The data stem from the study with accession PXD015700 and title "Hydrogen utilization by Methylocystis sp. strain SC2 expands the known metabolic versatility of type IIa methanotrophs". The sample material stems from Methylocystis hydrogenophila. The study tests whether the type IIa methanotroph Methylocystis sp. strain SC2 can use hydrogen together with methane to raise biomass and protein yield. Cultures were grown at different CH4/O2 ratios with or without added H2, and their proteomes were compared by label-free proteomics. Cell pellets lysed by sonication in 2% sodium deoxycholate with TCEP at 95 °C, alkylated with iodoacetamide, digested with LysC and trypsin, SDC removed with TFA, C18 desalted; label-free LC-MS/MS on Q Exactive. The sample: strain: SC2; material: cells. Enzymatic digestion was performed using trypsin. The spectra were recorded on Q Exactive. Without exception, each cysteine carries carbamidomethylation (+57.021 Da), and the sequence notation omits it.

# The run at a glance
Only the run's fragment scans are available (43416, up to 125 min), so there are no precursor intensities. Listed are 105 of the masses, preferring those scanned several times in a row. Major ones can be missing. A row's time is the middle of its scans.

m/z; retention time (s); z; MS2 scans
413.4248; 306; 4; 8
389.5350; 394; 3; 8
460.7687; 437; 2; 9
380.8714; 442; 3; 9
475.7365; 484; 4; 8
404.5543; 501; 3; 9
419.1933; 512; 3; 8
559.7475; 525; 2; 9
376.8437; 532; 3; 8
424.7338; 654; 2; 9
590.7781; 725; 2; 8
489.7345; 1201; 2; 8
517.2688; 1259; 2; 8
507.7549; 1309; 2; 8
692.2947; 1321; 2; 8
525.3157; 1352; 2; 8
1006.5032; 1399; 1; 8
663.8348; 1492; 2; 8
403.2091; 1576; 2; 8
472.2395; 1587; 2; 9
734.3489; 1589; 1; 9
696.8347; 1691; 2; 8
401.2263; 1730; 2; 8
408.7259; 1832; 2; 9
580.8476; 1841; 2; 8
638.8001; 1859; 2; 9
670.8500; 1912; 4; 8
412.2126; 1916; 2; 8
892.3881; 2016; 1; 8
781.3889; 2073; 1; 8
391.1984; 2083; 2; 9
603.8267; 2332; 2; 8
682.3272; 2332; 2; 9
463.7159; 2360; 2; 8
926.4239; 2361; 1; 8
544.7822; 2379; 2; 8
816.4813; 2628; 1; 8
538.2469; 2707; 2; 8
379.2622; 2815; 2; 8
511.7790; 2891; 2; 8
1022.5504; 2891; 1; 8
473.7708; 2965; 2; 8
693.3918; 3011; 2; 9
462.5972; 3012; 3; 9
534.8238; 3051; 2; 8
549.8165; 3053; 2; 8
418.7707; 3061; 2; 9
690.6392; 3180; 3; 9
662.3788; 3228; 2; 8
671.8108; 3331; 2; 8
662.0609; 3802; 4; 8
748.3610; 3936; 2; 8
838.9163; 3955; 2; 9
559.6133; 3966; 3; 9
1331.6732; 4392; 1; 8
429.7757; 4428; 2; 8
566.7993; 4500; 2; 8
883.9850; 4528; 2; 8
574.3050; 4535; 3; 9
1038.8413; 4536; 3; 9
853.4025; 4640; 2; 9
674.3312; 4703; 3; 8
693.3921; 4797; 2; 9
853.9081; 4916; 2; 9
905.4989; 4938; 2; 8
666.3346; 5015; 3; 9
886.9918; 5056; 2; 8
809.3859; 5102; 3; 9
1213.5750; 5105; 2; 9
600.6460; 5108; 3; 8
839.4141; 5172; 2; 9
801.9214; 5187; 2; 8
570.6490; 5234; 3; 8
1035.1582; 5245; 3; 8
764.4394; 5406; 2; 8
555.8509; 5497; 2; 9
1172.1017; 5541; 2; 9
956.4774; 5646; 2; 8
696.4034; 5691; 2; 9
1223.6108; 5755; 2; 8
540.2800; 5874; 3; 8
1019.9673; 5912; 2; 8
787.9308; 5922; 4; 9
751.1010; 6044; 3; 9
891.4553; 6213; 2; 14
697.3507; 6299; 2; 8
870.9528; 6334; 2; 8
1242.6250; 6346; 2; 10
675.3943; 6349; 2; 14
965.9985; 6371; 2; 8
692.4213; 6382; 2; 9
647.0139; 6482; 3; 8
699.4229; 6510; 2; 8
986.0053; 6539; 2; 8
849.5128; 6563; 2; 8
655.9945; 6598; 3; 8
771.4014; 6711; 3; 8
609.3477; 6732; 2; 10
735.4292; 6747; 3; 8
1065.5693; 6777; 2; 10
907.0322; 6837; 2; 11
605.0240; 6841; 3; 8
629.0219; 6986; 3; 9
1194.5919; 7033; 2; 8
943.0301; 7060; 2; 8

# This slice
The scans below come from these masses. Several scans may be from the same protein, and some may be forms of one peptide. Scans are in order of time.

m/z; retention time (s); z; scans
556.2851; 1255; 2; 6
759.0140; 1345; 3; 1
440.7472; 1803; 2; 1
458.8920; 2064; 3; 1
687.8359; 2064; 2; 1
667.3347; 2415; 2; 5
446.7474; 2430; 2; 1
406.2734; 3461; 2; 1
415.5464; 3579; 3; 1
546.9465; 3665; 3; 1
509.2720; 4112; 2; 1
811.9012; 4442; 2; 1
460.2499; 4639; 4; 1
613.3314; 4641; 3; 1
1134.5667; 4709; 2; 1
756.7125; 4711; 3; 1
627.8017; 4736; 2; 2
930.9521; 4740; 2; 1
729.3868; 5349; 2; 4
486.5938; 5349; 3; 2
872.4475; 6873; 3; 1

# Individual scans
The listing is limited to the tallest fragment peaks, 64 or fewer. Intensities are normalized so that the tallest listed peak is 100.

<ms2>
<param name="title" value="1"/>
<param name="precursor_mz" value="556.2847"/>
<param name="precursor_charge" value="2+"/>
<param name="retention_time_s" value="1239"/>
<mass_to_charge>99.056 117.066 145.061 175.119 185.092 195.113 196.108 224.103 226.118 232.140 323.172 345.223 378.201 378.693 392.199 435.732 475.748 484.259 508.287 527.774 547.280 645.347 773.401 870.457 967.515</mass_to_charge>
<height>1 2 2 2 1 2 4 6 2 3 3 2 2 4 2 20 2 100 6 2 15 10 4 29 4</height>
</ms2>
Assignment: GSPPQHYIGR
Certainty: high
Labelled peaks: 117.066 [a2] | 145.061 [b2] | 175.119 [y1] | 185.092 [int SP] | 195.113 [int PP] | 224.103 [b3-H2O] | 226.118 [int PQ] | 232.140 [y2] | 323.172 [int PPQ] | 345.223 [y3] | 378.693 [y6-NH3^2] | 435.732 [y7^2] | 475.748 [y8-NH3^2] | 484.259 [y8^2] | 508.287 [y4] | 527.774 [y9^2] | 547.280 [p-H2O^2] | 645.347 [y5] | 773.401 [y6] | 870.457 [y7] | 967.515 [y8]

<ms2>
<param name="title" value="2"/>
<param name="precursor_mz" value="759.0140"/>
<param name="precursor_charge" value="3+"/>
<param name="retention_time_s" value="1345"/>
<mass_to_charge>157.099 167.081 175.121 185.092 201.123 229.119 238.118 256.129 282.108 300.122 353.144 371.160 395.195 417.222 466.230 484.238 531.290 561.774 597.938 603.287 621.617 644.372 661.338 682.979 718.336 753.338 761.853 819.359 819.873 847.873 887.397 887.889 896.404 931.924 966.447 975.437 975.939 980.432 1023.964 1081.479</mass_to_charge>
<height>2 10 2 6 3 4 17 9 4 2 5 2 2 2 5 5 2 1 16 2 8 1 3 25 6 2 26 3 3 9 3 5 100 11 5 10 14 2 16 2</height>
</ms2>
Assignment: no confident match

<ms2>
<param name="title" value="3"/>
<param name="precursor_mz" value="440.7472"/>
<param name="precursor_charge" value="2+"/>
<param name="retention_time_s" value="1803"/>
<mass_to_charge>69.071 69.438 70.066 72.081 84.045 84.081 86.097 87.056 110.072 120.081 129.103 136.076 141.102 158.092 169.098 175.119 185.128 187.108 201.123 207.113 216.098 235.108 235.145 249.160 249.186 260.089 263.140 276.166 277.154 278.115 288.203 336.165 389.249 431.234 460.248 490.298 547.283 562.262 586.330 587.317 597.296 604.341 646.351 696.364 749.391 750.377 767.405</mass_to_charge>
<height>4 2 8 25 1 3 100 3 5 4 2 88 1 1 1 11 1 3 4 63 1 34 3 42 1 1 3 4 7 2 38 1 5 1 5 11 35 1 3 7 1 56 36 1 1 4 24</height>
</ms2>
Assignment: IYNTLTR
Certainty: high
Labelled peaks: 86.097 [immonium L/I] | 87.056 [immonium N] | 136.076 [immonium Y] | 158.092 [y1-NH3] | 175.119 [y1] | 216.098 [int NT] | 249.160 [a2] | 276.166 [y2] | 277.154 [b2] | 278.115 [int YN] | 389.249 [y3] | 490.298 [y4] | 586.330 [y5-H2O] | 587.317 [b5-H2O] | 604.341 [y5] | 749.391 [y6-H2O] | 750.377 [y6-NH3] | 767.405 [y6]

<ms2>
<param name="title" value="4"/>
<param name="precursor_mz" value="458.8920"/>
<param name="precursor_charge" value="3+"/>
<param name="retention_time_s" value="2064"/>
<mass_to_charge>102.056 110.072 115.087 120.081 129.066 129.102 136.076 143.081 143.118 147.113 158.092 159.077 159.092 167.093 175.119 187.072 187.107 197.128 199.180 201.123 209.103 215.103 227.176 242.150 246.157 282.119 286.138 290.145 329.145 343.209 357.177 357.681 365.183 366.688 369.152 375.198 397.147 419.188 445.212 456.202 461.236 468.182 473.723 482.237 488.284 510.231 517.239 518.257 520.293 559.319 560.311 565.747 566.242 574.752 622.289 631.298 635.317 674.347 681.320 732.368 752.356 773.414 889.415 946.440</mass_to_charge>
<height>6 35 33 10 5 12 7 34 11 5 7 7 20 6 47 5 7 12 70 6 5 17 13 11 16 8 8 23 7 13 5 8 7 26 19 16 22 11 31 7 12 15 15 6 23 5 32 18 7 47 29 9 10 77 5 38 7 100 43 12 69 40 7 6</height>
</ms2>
Assignment: LLDSGHAYVEDR
Certainty: high
Labelled peaks: 102.056 [immonium E] | 110.072 [immonium H] | 136.076 [immonium Y] | 158.092 [y1-NH3] | 175.119 [y1] | 199.180 [a2] | 209.103 [int HA] | 227.176 [b2] | 282.119 [int SGH] | 290.145 [y2] | 397.147 [int DSGH] | 419.188 [y3] | 445.212 [y7^2] | 473.723 [y8^2] | 517.239 [y9^2] | 518.257 [y4] | 565.747 [y10-H2O^2] | 566.242 [y10-NH3^2] | 574.752 [y10^2] | 622.289 [y11-H2O^2] | 631.298 [y11^2] | 681.320 [y5] | 752.356 [y6] | 889.415 [y7] | 946.440 [y8]
Looks chimeric with: AAVDALEAR/2 at m/z 458.25, with 143.081 [b2] | 242.150 [b3] | 246.157 [y2] | 357.177 [b4] | 375.198 [y3] | 488.284 [y4] | 559.319 [y5] | 674.347 [y6] | 773.414 [y7]

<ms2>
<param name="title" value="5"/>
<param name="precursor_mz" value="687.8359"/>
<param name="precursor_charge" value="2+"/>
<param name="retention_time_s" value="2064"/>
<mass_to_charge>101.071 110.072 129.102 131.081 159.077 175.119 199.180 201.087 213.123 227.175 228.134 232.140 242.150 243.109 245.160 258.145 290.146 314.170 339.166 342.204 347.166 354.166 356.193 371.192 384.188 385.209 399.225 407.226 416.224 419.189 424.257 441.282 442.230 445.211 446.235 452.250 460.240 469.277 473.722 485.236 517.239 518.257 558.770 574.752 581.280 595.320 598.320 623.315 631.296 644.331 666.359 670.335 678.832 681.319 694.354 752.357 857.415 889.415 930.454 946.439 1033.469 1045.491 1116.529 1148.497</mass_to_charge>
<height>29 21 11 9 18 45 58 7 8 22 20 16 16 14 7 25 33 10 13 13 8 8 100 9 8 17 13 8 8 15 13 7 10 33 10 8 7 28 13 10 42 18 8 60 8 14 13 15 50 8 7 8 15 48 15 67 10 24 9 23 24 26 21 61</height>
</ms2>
Same neutral mass as scan 4, at another charge and at about the same time. Recurring here: scan 4's y6, y7, y7^2, y8, y8^2, y9^2, y10^2 and y11^2.
Assignment: LLDSGHAYVEDR
Certainty: high
Labelled peaks: 110.072 [immonium H] | 175.119 [y1] | 199.180 [a2] | 227.175 [b2] | 290.146 [y2] | 342.204 [b3] | 419.189 [y3] | 445.211 [y7^2] | 473.722 [y8^2] | 517.239 [y9^2] | 518.257 [y4] | 574.752 [y10^2] | 595.320 [a6] | 623.315 [b6] | 631.296 [y11^2] | 666.359 [a7] | 678.832 [p-H2O^2] | 681.319 [y5] | 694.354 [b7] | 752.357 [y6] | 857.415 [b8] | 889.415 [y7] | 946.439 [y8] | 1033.469 [y9] | 1148.497 [y10]

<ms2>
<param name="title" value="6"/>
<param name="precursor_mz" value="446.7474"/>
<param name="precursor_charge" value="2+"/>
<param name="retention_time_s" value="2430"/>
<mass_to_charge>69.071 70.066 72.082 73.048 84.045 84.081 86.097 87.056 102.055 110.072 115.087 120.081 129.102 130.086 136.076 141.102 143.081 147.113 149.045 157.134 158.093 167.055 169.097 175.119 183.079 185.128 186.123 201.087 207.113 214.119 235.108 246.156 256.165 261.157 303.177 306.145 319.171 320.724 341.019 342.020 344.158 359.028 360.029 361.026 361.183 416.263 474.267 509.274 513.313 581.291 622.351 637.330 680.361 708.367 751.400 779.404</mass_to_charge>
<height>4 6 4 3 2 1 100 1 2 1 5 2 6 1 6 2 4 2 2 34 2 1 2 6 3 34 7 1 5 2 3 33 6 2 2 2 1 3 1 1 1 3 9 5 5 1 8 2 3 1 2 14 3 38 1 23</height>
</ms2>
Assignment: LAAQTFNK
Certainty: high
Labelled peaks: 84.045 [immonium Q-NH3] | 84.081 [immonium K-NH3] | 86.097 [immonium L/I] | 87.056 [immonium N] | 115.087 [int AA-CO] | 120.081 [immonium F] | 129.102 [y1-H2O] | 130.086 [y1-NH3] | 143.081 [int AA] | 147.113 [y1] | 157.134 [a2] | 185.128 [b2] | 256.165 [b3] | 261.157 [y2] | 319.171 [y5^2] | 509.274 [y4] | 637.330 [y5] | 708.367 [y6] | 779.404 [y7]

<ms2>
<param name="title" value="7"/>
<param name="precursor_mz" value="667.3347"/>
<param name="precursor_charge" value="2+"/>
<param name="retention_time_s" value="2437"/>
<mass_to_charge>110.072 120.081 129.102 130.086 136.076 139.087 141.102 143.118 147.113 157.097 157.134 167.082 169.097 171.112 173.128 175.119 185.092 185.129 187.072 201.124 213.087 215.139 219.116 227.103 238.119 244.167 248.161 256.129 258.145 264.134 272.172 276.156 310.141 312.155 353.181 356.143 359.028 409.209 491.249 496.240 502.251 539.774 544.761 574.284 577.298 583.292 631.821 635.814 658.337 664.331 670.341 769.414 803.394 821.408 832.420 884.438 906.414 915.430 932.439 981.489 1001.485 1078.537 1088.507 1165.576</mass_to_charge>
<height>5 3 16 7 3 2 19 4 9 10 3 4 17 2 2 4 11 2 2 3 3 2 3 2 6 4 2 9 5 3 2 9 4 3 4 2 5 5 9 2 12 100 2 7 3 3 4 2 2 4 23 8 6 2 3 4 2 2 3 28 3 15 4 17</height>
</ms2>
Assignment: unidentified

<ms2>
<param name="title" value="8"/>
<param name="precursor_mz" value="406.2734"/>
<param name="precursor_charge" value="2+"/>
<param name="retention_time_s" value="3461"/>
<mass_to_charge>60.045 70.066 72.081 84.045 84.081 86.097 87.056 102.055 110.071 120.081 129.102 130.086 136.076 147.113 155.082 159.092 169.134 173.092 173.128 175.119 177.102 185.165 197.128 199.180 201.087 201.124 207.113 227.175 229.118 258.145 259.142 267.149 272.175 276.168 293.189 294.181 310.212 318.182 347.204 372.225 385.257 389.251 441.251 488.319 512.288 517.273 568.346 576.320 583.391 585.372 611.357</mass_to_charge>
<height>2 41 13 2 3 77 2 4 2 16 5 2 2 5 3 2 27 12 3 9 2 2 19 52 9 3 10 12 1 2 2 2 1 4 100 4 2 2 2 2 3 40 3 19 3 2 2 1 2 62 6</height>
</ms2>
Assignment: LLPVITR
Certainty: fairly high
Labelled peaks: 70.066 [immonium P] | 72.081 [immonium V] | 86.097 [immonium L/I] | 169.134 [int PV-CO] | 175.119 [y1] | 197.128 [int PV] | 199.180 [a2] | 227.175 [b2] | 259.142 [y2-NH3] | 276.168 [y2] | 293.189 [y5^2] | 310.212 [int LPV] | 372.225 [y3-NH3] | 389.251 [y3] | 488.319 [y4] | 568.346 [y5-NH3] | 585.372 [y5]

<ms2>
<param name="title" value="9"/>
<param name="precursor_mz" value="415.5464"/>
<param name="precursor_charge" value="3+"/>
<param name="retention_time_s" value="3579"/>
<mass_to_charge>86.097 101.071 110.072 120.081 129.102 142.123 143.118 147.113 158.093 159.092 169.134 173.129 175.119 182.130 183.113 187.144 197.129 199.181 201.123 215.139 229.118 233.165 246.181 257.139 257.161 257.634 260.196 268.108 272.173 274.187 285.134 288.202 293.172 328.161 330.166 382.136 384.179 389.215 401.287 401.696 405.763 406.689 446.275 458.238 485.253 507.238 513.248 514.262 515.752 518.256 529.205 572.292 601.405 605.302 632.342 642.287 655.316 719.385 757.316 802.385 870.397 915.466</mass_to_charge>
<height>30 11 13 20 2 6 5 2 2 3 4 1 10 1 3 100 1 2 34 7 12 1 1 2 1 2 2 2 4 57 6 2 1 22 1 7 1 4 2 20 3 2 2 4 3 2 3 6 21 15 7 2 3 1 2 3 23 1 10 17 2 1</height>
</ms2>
Assignment: TIDIFHEDVR
Certainty: high
Labelled peaks: 86.097 [immonium L/I] | 110.072 [immonium H] | 120.081 [immonium F] | 158.093 [y1-NH3] | 175.119 [y1] | 187.144 [a2] | 197.129 [b2-H2O] | 201.123 [int ID-CO] | 215.139 [b2] | 229.118 [int ID] | 257.139 [int FH-CO] | 257.161 [y2-NH3] | 274.187 [y2] | 285.134 [int FH] | 328.161 [y5^2] | 330.166 [b3] | 382.136 [int HED] | 389.215 [y3] | 401.696 [y6^2] | 458.238 [y7^2] | 507.238 [y8-NH3^2] | 513.248 [int DIFH] | 515.752 [y8^2] | 518.256 [y4] | 529.205 [int FHED] | 572.292 [y9^2] | 655.316 [y5] | 802.385 [y6] | 915.466 [y7]

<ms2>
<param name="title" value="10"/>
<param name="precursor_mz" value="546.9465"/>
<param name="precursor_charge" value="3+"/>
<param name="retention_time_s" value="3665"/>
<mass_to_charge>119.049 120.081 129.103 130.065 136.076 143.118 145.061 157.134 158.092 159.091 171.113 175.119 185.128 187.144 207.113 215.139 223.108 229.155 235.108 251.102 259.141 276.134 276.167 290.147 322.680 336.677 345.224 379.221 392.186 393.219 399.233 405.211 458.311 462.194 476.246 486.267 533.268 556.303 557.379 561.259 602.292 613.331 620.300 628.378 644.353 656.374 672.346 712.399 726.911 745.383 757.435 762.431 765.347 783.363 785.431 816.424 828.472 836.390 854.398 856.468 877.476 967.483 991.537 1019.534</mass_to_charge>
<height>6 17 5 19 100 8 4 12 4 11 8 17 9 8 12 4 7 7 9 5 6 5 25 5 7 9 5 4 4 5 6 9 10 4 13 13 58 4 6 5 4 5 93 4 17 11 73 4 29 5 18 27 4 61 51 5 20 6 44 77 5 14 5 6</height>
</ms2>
Assignment: no confident match

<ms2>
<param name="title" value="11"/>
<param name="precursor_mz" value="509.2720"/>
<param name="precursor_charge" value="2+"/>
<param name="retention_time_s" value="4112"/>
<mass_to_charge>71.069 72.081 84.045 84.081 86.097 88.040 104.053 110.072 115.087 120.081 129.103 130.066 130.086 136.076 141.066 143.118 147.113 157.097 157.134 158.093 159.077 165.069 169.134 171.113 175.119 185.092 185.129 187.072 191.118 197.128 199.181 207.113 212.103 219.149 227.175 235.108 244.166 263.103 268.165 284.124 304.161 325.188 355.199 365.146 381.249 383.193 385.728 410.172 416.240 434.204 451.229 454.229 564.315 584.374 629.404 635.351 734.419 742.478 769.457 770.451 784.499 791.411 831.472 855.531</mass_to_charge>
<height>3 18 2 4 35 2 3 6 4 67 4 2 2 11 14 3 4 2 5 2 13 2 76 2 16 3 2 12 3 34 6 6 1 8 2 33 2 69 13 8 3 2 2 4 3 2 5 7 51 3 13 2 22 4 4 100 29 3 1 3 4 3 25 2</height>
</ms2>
Assignment: ADPVALFER
Certainty: high
Labelled peaks: 72.081 [immonium V] | 84.045 [immonium E-H2O] | 86.097 [immonium L/I] | 88.040 [immonium D] | 120.081 [immonium F] | 143.118 [int VA-CO] | 157.134 [int AL-CO] | 158.093 [y1-NH3] | 159.077 [a2] | 169.134 [int PV-CO] | 171.113 [int VA] | 175.119 [y1] | 185.129 [int AL] | 187.072 [b2] | 197.128 [int PV] | 268.165 [int PVA] | 284.124 [b3] | 304.161 [y2] | 355.199 [a4] | 381.249 [int PVAL] | 383.193 [b4] | 416.240 [y7^2] | 434.204 [y3-NH3] | 451.229 [y3] | 454.229 [b5] | 564.315 [y4] | 635.351 [y5] | 734.419 [y6] | 831.472 [y7]

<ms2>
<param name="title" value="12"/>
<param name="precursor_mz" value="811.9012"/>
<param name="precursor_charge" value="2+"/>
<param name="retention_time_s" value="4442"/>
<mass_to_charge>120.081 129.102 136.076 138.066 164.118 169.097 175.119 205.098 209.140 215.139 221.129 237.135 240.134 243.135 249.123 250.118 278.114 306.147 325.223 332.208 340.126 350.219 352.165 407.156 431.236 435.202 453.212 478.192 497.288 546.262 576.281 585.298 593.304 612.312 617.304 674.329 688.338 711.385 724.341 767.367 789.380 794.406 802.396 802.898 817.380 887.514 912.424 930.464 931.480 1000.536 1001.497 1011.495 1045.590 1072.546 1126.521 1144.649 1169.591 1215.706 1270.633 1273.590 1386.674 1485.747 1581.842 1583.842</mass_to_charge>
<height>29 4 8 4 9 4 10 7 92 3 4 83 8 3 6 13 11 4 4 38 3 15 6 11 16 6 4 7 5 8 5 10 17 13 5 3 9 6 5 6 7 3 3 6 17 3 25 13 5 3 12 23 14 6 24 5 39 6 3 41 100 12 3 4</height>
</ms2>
Assignment: HVLFDVTSMPTYGR
Certainty: high
Labelled peaks: 120.081 [immonium F] | 136.076 [immonium Y] | 175.119 [y1] | 209.140 [a2] | 237.135 [b2] | 332.208 [b3-H2O] | 350.219 [b3] | 497.288 [b4] | 576.281 [y5-NH3] | 593.304 [y5] | 612.312 [b5] | 711.385 [b6] | 724.341 [y6] | 802.898 [p-H2O^2] | 912.424 [y8] | 1011.495 [y9] | 1126.521 [y10] | 1273.590 [y11] | 1386.674 [y12] | 1485.747 [y13]
Looks chimeric with: FGFTPAAIEAADNAAR/2 at m/z 811.40, with 205.098 [b2] | 352.165 [b3] | 431.236 [y4] | 453.212 [b4] | 546.262 [y5] | 617.304 [y6] | 688.338 [y7] | 817.380 [y8] | 930.464 [y9] | 1001.497 [y10] | 1072.546 [y11] | 1169.591 [y12] | 1270.633 [y13]

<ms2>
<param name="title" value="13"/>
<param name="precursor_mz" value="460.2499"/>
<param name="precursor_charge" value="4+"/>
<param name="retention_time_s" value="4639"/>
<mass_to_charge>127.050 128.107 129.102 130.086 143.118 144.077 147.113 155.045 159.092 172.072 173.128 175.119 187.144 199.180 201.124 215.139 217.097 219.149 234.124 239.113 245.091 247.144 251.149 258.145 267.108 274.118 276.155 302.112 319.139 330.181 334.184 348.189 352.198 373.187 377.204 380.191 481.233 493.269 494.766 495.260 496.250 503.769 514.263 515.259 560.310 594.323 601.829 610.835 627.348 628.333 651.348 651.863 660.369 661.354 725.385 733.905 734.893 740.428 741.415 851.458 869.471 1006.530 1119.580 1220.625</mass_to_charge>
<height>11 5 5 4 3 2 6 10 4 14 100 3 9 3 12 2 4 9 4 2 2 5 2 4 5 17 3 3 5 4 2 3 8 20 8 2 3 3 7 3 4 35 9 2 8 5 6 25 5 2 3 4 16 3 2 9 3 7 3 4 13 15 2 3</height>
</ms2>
Assignment: SLGNFVTIHELLHTEK
Certainty: high
Labelled peaks: 129.102 [y1-H2O] | 130.086 [y1-NH3] | 144.077 [int GN-CO] | 147.113 [y1] | 172.072 [int GN] | 173.128 [a2] | 187.144 [int TI-CO] | 201.124 [b2] | 215.139 [int TI] | 219.149 [int FV-CO] | 239.113 [int HT] | 247.144 [int FV] | 251.149 [int IH] | 258.145 [b3] | 267.108 [int HE] | 276.155 [y2] | 319.139 [int GNF] | 330.181 [int FVT-H2O] | 348.189 [int FVT] | 352.198 [int TIH] | 377.204 [y3] | 380.191 [int IHE] | 494.766 [y8-H2O^2] | 495.260 [y8-NH3^2] | 496.250 [y4-H2O] | 503.769 [y8^2] | 514.263 [y4] | 560.310 [y9^2] | 601.829 [y10-H2O^2] | 610.835 [y10^2] | 627.348 [y5] | 651.863 [y11-NH3^2] | 660.369 [y11^2] | 725.385 [y12-NH3^2] | 733.905 [y12^2] | 740.428 [y6] | 851.458 [y7-H2O] | 869.471 [y7] | 1006.530 [y8]

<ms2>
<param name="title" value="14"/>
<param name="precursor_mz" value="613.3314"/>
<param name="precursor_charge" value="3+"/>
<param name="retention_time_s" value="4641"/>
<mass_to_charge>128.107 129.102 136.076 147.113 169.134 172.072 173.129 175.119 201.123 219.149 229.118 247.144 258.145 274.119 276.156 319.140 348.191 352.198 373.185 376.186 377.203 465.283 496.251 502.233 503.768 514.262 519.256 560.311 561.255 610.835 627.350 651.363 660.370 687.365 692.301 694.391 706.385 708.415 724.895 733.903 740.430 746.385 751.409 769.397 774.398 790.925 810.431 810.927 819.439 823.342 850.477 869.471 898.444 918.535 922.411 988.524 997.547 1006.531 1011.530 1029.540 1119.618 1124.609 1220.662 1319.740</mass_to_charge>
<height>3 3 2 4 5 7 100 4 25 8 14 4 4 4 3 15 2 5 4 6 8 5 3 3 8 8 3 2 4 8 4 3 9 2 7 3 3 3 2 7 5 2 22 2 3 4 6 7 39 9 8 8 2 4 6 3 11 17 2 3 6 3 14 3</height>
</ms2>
The same neutral mass as scan 13, in a different charge state and at about the same time. Recurring here: scan 13's y6, y7, y8, y8^2, y9^2, y10^2, y11^2 and y12^2.
Assignment: SLGNFVTIHELLHTEK
Certainty: high
Labelled peaks: 129.102 [y1-H2O] | 147.113 [y1] | 172.072 [int GN] | 173.129 [a2] | 201.123 [b2] | 219.149 [int FV-CO] | 247.144 [int FV] | 258.145 [b3] | 276.156 [y2] | 319.140 [int GNF] | 348.191 [int FVT] | 352.198 [int TIH] | 377.203 [y3] | 465.283 [int LLHT] | 496.251 [y4-H2O] | 502.233 [b5-NH3] | 503.768 [y8^2] | 514.262 [y4] | 519.256 [b5] | 560.311 [y9^2] | 610.835 [y10^2] | 627.350 [y5] | 651.363 [y11-H2O^2] | 660.370 [y11^2] | 724.895 [y12-H2O^2] | 733.903 [y12^2] | 740.430 [y6] | 790.925 [y13^2] | 810.431 [y14-H2O^2] | 810.927 [y14-NH3^2] | 819.439 [y14^2] | 869.471 [y7] | 988.524 [y8-H2O] | 1006.531 [y8] | 1119.618 [y9] | 1220.662 [y10] | 1319.740 [y11]
Looks chimeric with: VEFVGSTAIFR/2 at m/z 613.33, with 175.119 [y1] | 229.118 [b2] | 376.186 [b3] | 694.391 [y6] | 751.409 [y7] | 850.477 [y8] | 997.547 [y9]

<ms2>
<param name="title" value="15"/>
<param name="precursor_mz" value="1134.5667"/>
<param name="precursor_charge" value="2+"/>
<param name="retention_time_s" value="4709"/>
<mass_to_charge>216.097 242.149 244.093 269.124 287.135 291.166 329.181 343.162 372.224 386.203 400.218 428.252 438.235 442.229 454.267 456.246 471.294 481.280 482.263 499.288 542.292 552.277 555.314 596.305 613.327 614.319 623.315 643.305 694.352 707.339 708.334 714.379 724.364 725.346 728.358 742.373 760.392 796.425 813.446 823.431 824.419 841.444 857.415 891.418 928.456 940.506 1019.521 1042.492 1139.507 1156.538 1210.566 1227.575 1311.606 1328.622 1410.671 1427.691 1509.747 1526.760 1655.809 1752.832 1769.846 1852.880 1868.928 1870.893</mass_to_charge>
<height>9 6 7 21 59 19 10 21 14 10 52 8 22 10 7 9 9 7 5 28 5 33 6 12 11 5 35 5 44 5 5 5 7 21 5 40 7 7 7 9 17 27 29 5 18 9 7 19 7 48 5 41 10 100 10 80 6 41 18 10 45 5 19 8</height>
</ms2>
Assignment: ASQIVNEVVTANNAYAANFGSK
Certainty: high
Labelled peaks: 216.097 [int SQ] | 242.149 [int QI] | 244.093 [int NE] | 269.124 [b3-H2O] | 287.135 [b3] | 291.166 [y3] | 329.181 [int SQI] | 343.162 [int VNE] | 372.224 [a4] | 386.203 [int VTAN] | 400.218 [b4] | 428.252 [int SQIV] | 438.235 [y4] | 442.229 [int VNEV] | 456.246 [int IVNE] | 471.294 [a5] | 481.280 [b5-H2O] | 482.263 [b5-NH3] | 499.288 [b5] | 552.277 [y5] | 596.305 [b6-NH3] | 613.327 [b6] | 623.315 [y6] | 694.352 [y7] | 714.379 [a7] | 724.364 [b7-H2O] | 725.346 [b7-NH3] | 742.373 [b7] | 813.446 [a8] | 823.431 [b8-H2O] | 824.419 [b8-NH3] | 841.444 [b8] | 857.415 [y8] | 928.456 [y9] | 940.506 [b9] | 1042.492 [y10] | 1139.507 [y11-NH3] | 1156.538 [y11] | 1227.575 [y12] | 1311.606 [y13-NH3] | 1328.622 [y13] | 1410.671 [y14-NH3] | 1427.691 [y14] | 1509.747 [y15-NH3] | 1526.760 [y15] | 1655.809 [y16] | 1752.832 [y17-NH3] | 1769.846 [y17] | 1868.928 [y18]

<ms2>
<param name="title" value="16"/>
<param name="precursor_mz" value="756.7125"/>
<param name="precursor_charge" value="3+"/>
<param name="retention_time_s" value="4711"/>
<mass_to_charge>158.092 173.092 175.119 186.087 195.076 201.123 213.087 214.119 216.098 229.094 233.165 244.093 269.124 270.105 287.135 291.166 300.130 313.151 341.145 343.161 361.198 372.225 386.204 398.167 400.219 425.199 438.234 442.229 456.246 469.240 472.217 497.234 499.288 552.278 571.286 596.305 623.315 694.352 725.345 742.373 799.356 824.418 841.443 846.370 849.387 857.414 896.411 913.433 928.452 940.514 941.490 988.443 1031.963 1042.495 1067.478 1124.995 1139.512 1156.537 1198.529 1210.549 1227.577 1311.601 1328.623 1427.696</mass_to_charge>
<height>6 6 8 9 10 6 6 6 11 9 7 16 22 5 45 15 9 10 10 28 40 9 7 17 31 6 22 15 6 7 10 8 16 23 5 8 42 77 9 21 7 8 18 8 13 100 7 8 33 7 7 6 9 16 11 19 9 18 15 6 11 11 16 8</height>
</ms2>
Same neutral mass as scan 15, at another charge and at about the same time. Recurring here: scan 15's y7, y8, y9, y10, y11, y12, y13 and y14.
Assignment: ASQIVNEVVTANNAYAANFGSK
Certainty: high
Labelled peaks: 158.092 [int AN-CO] | 173.092 [int TA] | 186.087 [int AN] | 201.123 [int VT] | 214.119 [int VN] | 216.098 [int SQ] | 229.094 [int NN] | 244.093 [int NE] | 269.124 [b3-H2O] | 270.105 [b3-NH3] | 287.135 [b3] | 291.166 [y3] | 300.130 [int ANN] | 343.161 [int VNE] | 372.225 [a4] | 386.204 [int VTAN] | 400.219 [b4] | 438.234 [y4] | 442.229 [int VNEV] | 456.246 [int IVNE] | 499.288 [b5] | 552.278 [y5] | 596.305 [b6-NH3] | 623.315 [y6] | 694.352 [y7] | 725.345 [b7-NH3] | 742.373 [b7] | 824.418 [b8-NH3] | 841.443 [b8] | 857.414 [y8] | 928.452 [y9] | 940.514 [b9] | 1042.495 [y10] | 1139.512 [y11-NH3] | 1156.537 [y11] | 1210.549 [y12-NH3] | 1227.577 [y12] | 1311.601 [y13-NH3] | 1328.623 [y13] | 1427.696 [y14]

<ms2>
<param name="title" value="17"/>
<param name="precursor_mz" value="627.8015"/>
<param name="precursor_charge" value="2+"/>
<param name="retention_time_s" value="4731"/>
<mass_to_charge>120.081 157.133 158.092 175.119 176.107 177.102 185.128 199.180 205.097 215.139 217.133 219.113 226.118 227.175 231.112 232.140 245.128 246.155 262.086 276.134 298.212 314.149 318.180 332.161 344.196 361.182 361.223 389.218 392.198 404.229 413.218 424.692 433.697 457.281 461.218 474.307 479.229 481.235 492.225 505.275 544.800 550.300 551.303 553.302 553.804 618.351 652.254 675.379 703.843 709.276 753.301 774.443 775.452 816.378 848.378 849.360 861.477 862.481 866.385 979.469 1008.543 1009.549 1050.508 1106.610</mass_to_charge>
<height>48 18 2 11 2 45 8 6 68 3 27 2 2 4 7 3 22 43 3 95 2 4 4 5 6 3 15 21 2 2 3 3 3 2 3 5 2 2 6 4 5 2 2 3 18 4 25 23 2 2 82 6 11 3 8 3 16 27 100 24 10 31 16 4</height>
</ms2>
Assignment: GFAILTCMDAR
Certainty: high
Labelled peaks: 120.081 [immonium F] | 157.133 [int AI-CO] | 158.092 [y1-NH3] | 175.119 [y1] | 177.102 [a2] | 185.128 [int AI] | 199.180 [int IL-CO] | 205.097 [b2] | 215.139 [int LT] | 219.113 [int FA] | 227.175 [int IL] | 246.155 [y2] | 262.086 [int TC] | 276.134 [b3] | 298.212 [int AIL] | 361.182 [y3] | 361.223 [a4] | 389.218 [b4] | 424.692 [y7-H2O^2] | 433.697 [y7^2] | 481.235 [y8-H2O^2] | 492.225 [y4] | 652.254 [y5] | 753.301 [y6] | 848.378 [y7-H2O] | 849.360 [y7-NH3] | 866.385 [y7] | 979.469 [y8] | 1050.508 [y9]

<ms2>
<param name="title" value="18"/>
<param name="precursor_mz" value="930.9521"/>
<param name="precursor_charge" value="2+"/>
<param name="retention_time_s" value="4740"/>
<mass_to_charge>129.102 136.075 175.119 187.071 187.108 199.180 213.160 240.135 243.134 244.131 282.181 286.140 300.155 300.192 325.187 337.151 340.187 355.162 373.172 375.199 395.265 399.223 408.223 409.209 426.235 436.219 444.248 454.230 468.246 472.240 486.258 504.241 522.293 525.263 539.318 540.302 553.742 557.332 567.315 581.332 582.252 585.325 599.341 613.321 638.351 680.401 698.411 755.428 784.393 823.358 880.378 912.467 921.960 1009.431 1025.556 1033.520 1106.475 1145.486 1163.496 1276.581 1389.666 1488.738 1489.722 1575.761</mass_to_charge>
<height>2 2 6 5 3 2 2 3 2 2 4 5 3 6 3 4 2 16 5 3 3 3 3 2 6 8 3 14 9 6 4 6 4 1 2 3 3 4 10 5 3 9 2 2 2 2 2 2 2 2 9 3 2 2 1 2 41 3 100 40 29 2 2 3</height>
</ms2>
Assignment: no reliable match

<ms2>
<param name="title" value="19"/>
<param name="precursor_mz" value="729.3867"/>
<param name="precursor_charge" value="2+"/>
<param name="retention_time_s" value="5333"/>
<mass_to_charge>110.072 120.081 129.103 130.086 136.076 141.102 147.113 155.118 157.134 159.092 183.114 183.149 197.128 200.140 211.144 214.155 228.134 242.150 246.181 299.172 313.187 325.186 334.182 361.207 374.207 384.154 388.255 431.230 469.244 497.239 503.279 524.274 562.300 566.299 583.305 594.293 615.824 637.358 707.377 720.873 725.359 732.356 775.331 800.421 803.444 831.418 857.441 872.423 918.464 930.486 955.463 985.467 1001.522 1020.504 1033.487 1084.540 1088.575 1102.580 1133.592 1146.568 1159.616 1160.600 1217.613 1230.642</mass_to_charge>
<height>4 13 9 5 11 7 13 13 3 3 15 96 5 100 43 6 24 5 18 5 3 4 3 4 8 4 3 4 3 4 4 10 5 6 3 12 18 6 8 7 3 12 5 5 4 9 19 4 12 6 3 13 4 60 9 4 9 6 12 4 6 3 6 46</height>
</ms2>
Assignment: NIPIYGYIYDVK
Certainty: high
Labelled peaks: 129.103 [y1-H2O] | 130.086 [y1-NH3] | 136.076 [immonium Y] | 147.113 [y1] | 183.149 [int IP-CO] | 200.140 [a2] | 211.144 [int IP] | 228.134 [b2] | 246.181 [y2] | 325.186 [b3] | 361.207 [y3] | 374.207 [int PIY] | 384.154 [int YGY] | 431.230 [int PIYG] | 497.239 [int IYGY] | 524.274 [y4] | 594.293 [int PIYGY] | 615.824 [y10^2] | 637.358 [y5] | 707.377 [int PIYGYI] | 720.873 [p-NH3^2] | 800.421 [y6] | 857.441 [y7] | 1020.504 [y8] | 1133.592 [y9] | 1230.642 [y10]

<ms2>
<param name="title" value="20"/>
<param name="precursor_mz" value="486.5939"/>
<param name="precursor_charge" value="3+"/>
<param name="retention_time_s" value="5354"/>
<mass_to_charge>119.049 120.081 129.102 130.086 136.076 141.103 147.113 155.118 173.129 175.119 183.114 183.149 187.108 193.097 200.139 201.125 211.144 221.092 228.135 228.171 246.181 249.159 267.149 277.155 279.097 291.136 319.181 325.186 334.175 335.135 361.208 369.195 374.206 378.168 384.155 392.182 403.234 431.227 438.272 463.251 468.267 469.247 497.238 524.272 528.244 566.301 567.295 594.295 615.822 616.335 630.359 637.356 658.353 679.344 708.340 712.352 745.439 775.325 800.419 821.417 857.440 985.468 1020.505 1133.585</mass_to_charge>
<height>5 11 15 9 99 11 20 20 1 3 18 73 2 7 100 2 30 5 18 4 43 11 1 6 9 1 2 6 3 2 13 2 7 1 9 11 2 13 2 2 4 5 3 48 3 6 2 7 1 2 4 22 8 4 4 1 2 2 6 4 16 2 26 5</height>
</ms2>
The same neutral mass as scan 19, in a different charge state and at about the same time. Shared peaks include that scan's y3, y4, y5, y6, y7, y8, y9 and y10^2.
Assignment: NIPIYGYIYDVK
Certainty: high
Labelled peaks: 129.102 [y1-H2O] | 130.086 [y1-NH3] | 136.076 [immonium Y] | 147.113 [y1] | 183.149 [int IP-CO] | 193.097 [int YG-CO] | 200.139 [a2] | 211.144 [int IP] | 221.092 [int YG] | 228.135 [b2] | 228.171 [y2-H2O] | 246.181 [y2] | 249.159 [int IY-CO] | 277.155 [int IY] | 279.097 [int YD] | 319.181 [y5^2] | 325.186 [b3] | 334.175 [int IYG] | 361.208 [y3] | 374.206 [int PIY] | 378.168 [int YDV] | 384.155 [int YGY] | 392.182 [int IYD] | 431.227 [int PIYG] | 438.272 [b4] | 497.238 [int IYGY] | 524.272 [y4] | 567.295 [y9^2] | 594.295 [int PIYGY] | 615.822 [y10^2] | 630.359 [a6] | 637.356 [y5] | 658.353 [b6] | 800.419 [y6] | 821.417 [b7] | 857.440 [y7] | 1020.505 [y8] | 1133.585 [y9]

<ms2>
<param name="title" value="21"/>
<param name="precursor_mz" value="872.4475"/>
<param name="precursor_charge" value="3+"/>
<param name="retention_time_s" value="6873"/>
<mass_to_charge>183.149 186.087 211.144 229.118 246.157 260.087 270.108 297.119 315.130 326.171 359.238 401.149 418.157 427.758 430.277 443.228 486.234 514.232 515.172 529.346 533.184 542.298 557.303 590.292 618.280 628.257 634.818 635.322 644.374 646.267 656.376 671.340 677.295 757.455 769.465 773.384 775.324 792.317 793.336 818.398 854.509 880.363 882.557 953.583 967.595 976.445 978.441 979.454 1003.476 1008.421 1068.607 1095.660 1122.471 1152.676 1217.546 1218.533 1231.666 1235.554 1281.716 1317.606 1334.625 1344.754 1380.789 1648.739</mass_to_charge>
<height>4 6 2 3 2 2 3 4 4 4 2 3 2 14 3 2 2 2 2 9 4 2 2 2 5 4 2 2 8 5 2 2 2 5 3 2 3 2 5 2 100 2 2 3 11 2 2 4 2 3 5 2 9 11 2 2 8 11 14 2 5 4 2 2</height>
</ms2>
Assignment: no reliable match

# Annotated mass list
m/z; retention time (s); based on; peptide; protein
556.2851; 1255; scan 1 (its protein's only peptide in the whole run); GSPPQHYIGR; DUF992 domain-containing protein (A0A3G8M5U1) (rests on one peptide)
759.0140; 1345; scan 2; unlabelled; -
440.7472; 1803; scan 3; IYNTLTR; a variant or close relative of cysS
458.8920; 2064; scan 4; LLDSGHAYVEDR; cysS
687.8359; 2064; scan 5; LLDSGHAYVEDR; cysS
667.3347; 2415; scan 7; unlabelled; -
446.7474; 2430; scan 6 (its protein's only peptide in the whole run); LAAQTFNK; merA (rests on one peptide)
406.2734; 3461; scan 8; LLPVITR; Ribosomal RNA small subunit methyltransferase E (A0ABX6ELE2)
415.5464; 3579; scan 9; TIDIFHEDVR; cysS
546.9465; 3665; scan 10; unlabelled; -
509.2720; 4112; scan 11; ADPVALFER; SufE family protein (A0A3G8MAN0)
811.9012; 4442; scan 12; HVLFDVTSMPTYGR; cysS
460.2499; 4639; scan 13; SLGNFVTIHELLHTEK; cysS
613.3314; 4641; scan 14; SLGNFVTIHELLHTEK; cysS
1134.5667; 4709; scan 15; ASQIVNEVVTANNAYAANFGSK; Carbonic anhydrase (A0A3G8MAF1)
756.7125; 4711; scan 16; ASQIVNEVVTANNAYAANFGSK; Carbonic anhydrase (A0A3G8MAF1)
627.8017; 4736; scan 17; GFAILTCMDAR; Carbonic anhydrase (A0A3G8MAF1)
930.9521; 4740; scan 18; unlabelled; -
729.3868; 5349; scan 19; NIPIYGYIYDVK; Carbonic anhydrase (A0A3G8MAF1)
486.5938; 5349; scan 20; NIPIYGYIYDVK; Carbonic anhydrase (A0A3G8MAF1)
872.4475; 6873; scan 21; unlabelled; -

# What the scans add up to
- Scans 3, 4, 5, 9, 12, 13 and 14: 5 peptides of Cysteine--tRNA ligase (cysS, A0ABX6EGA6, Methylocystis rosea) or of its close relatives.
- Scans 15, 16, 17, 19 and 20: 3 peptides of Carbonic anhydrase (EHO51_14265, A0A3G8MAF1, Methylocystis rosea). These scans cover residues 2-23, 33-43 and 166-177 of its 194 residues.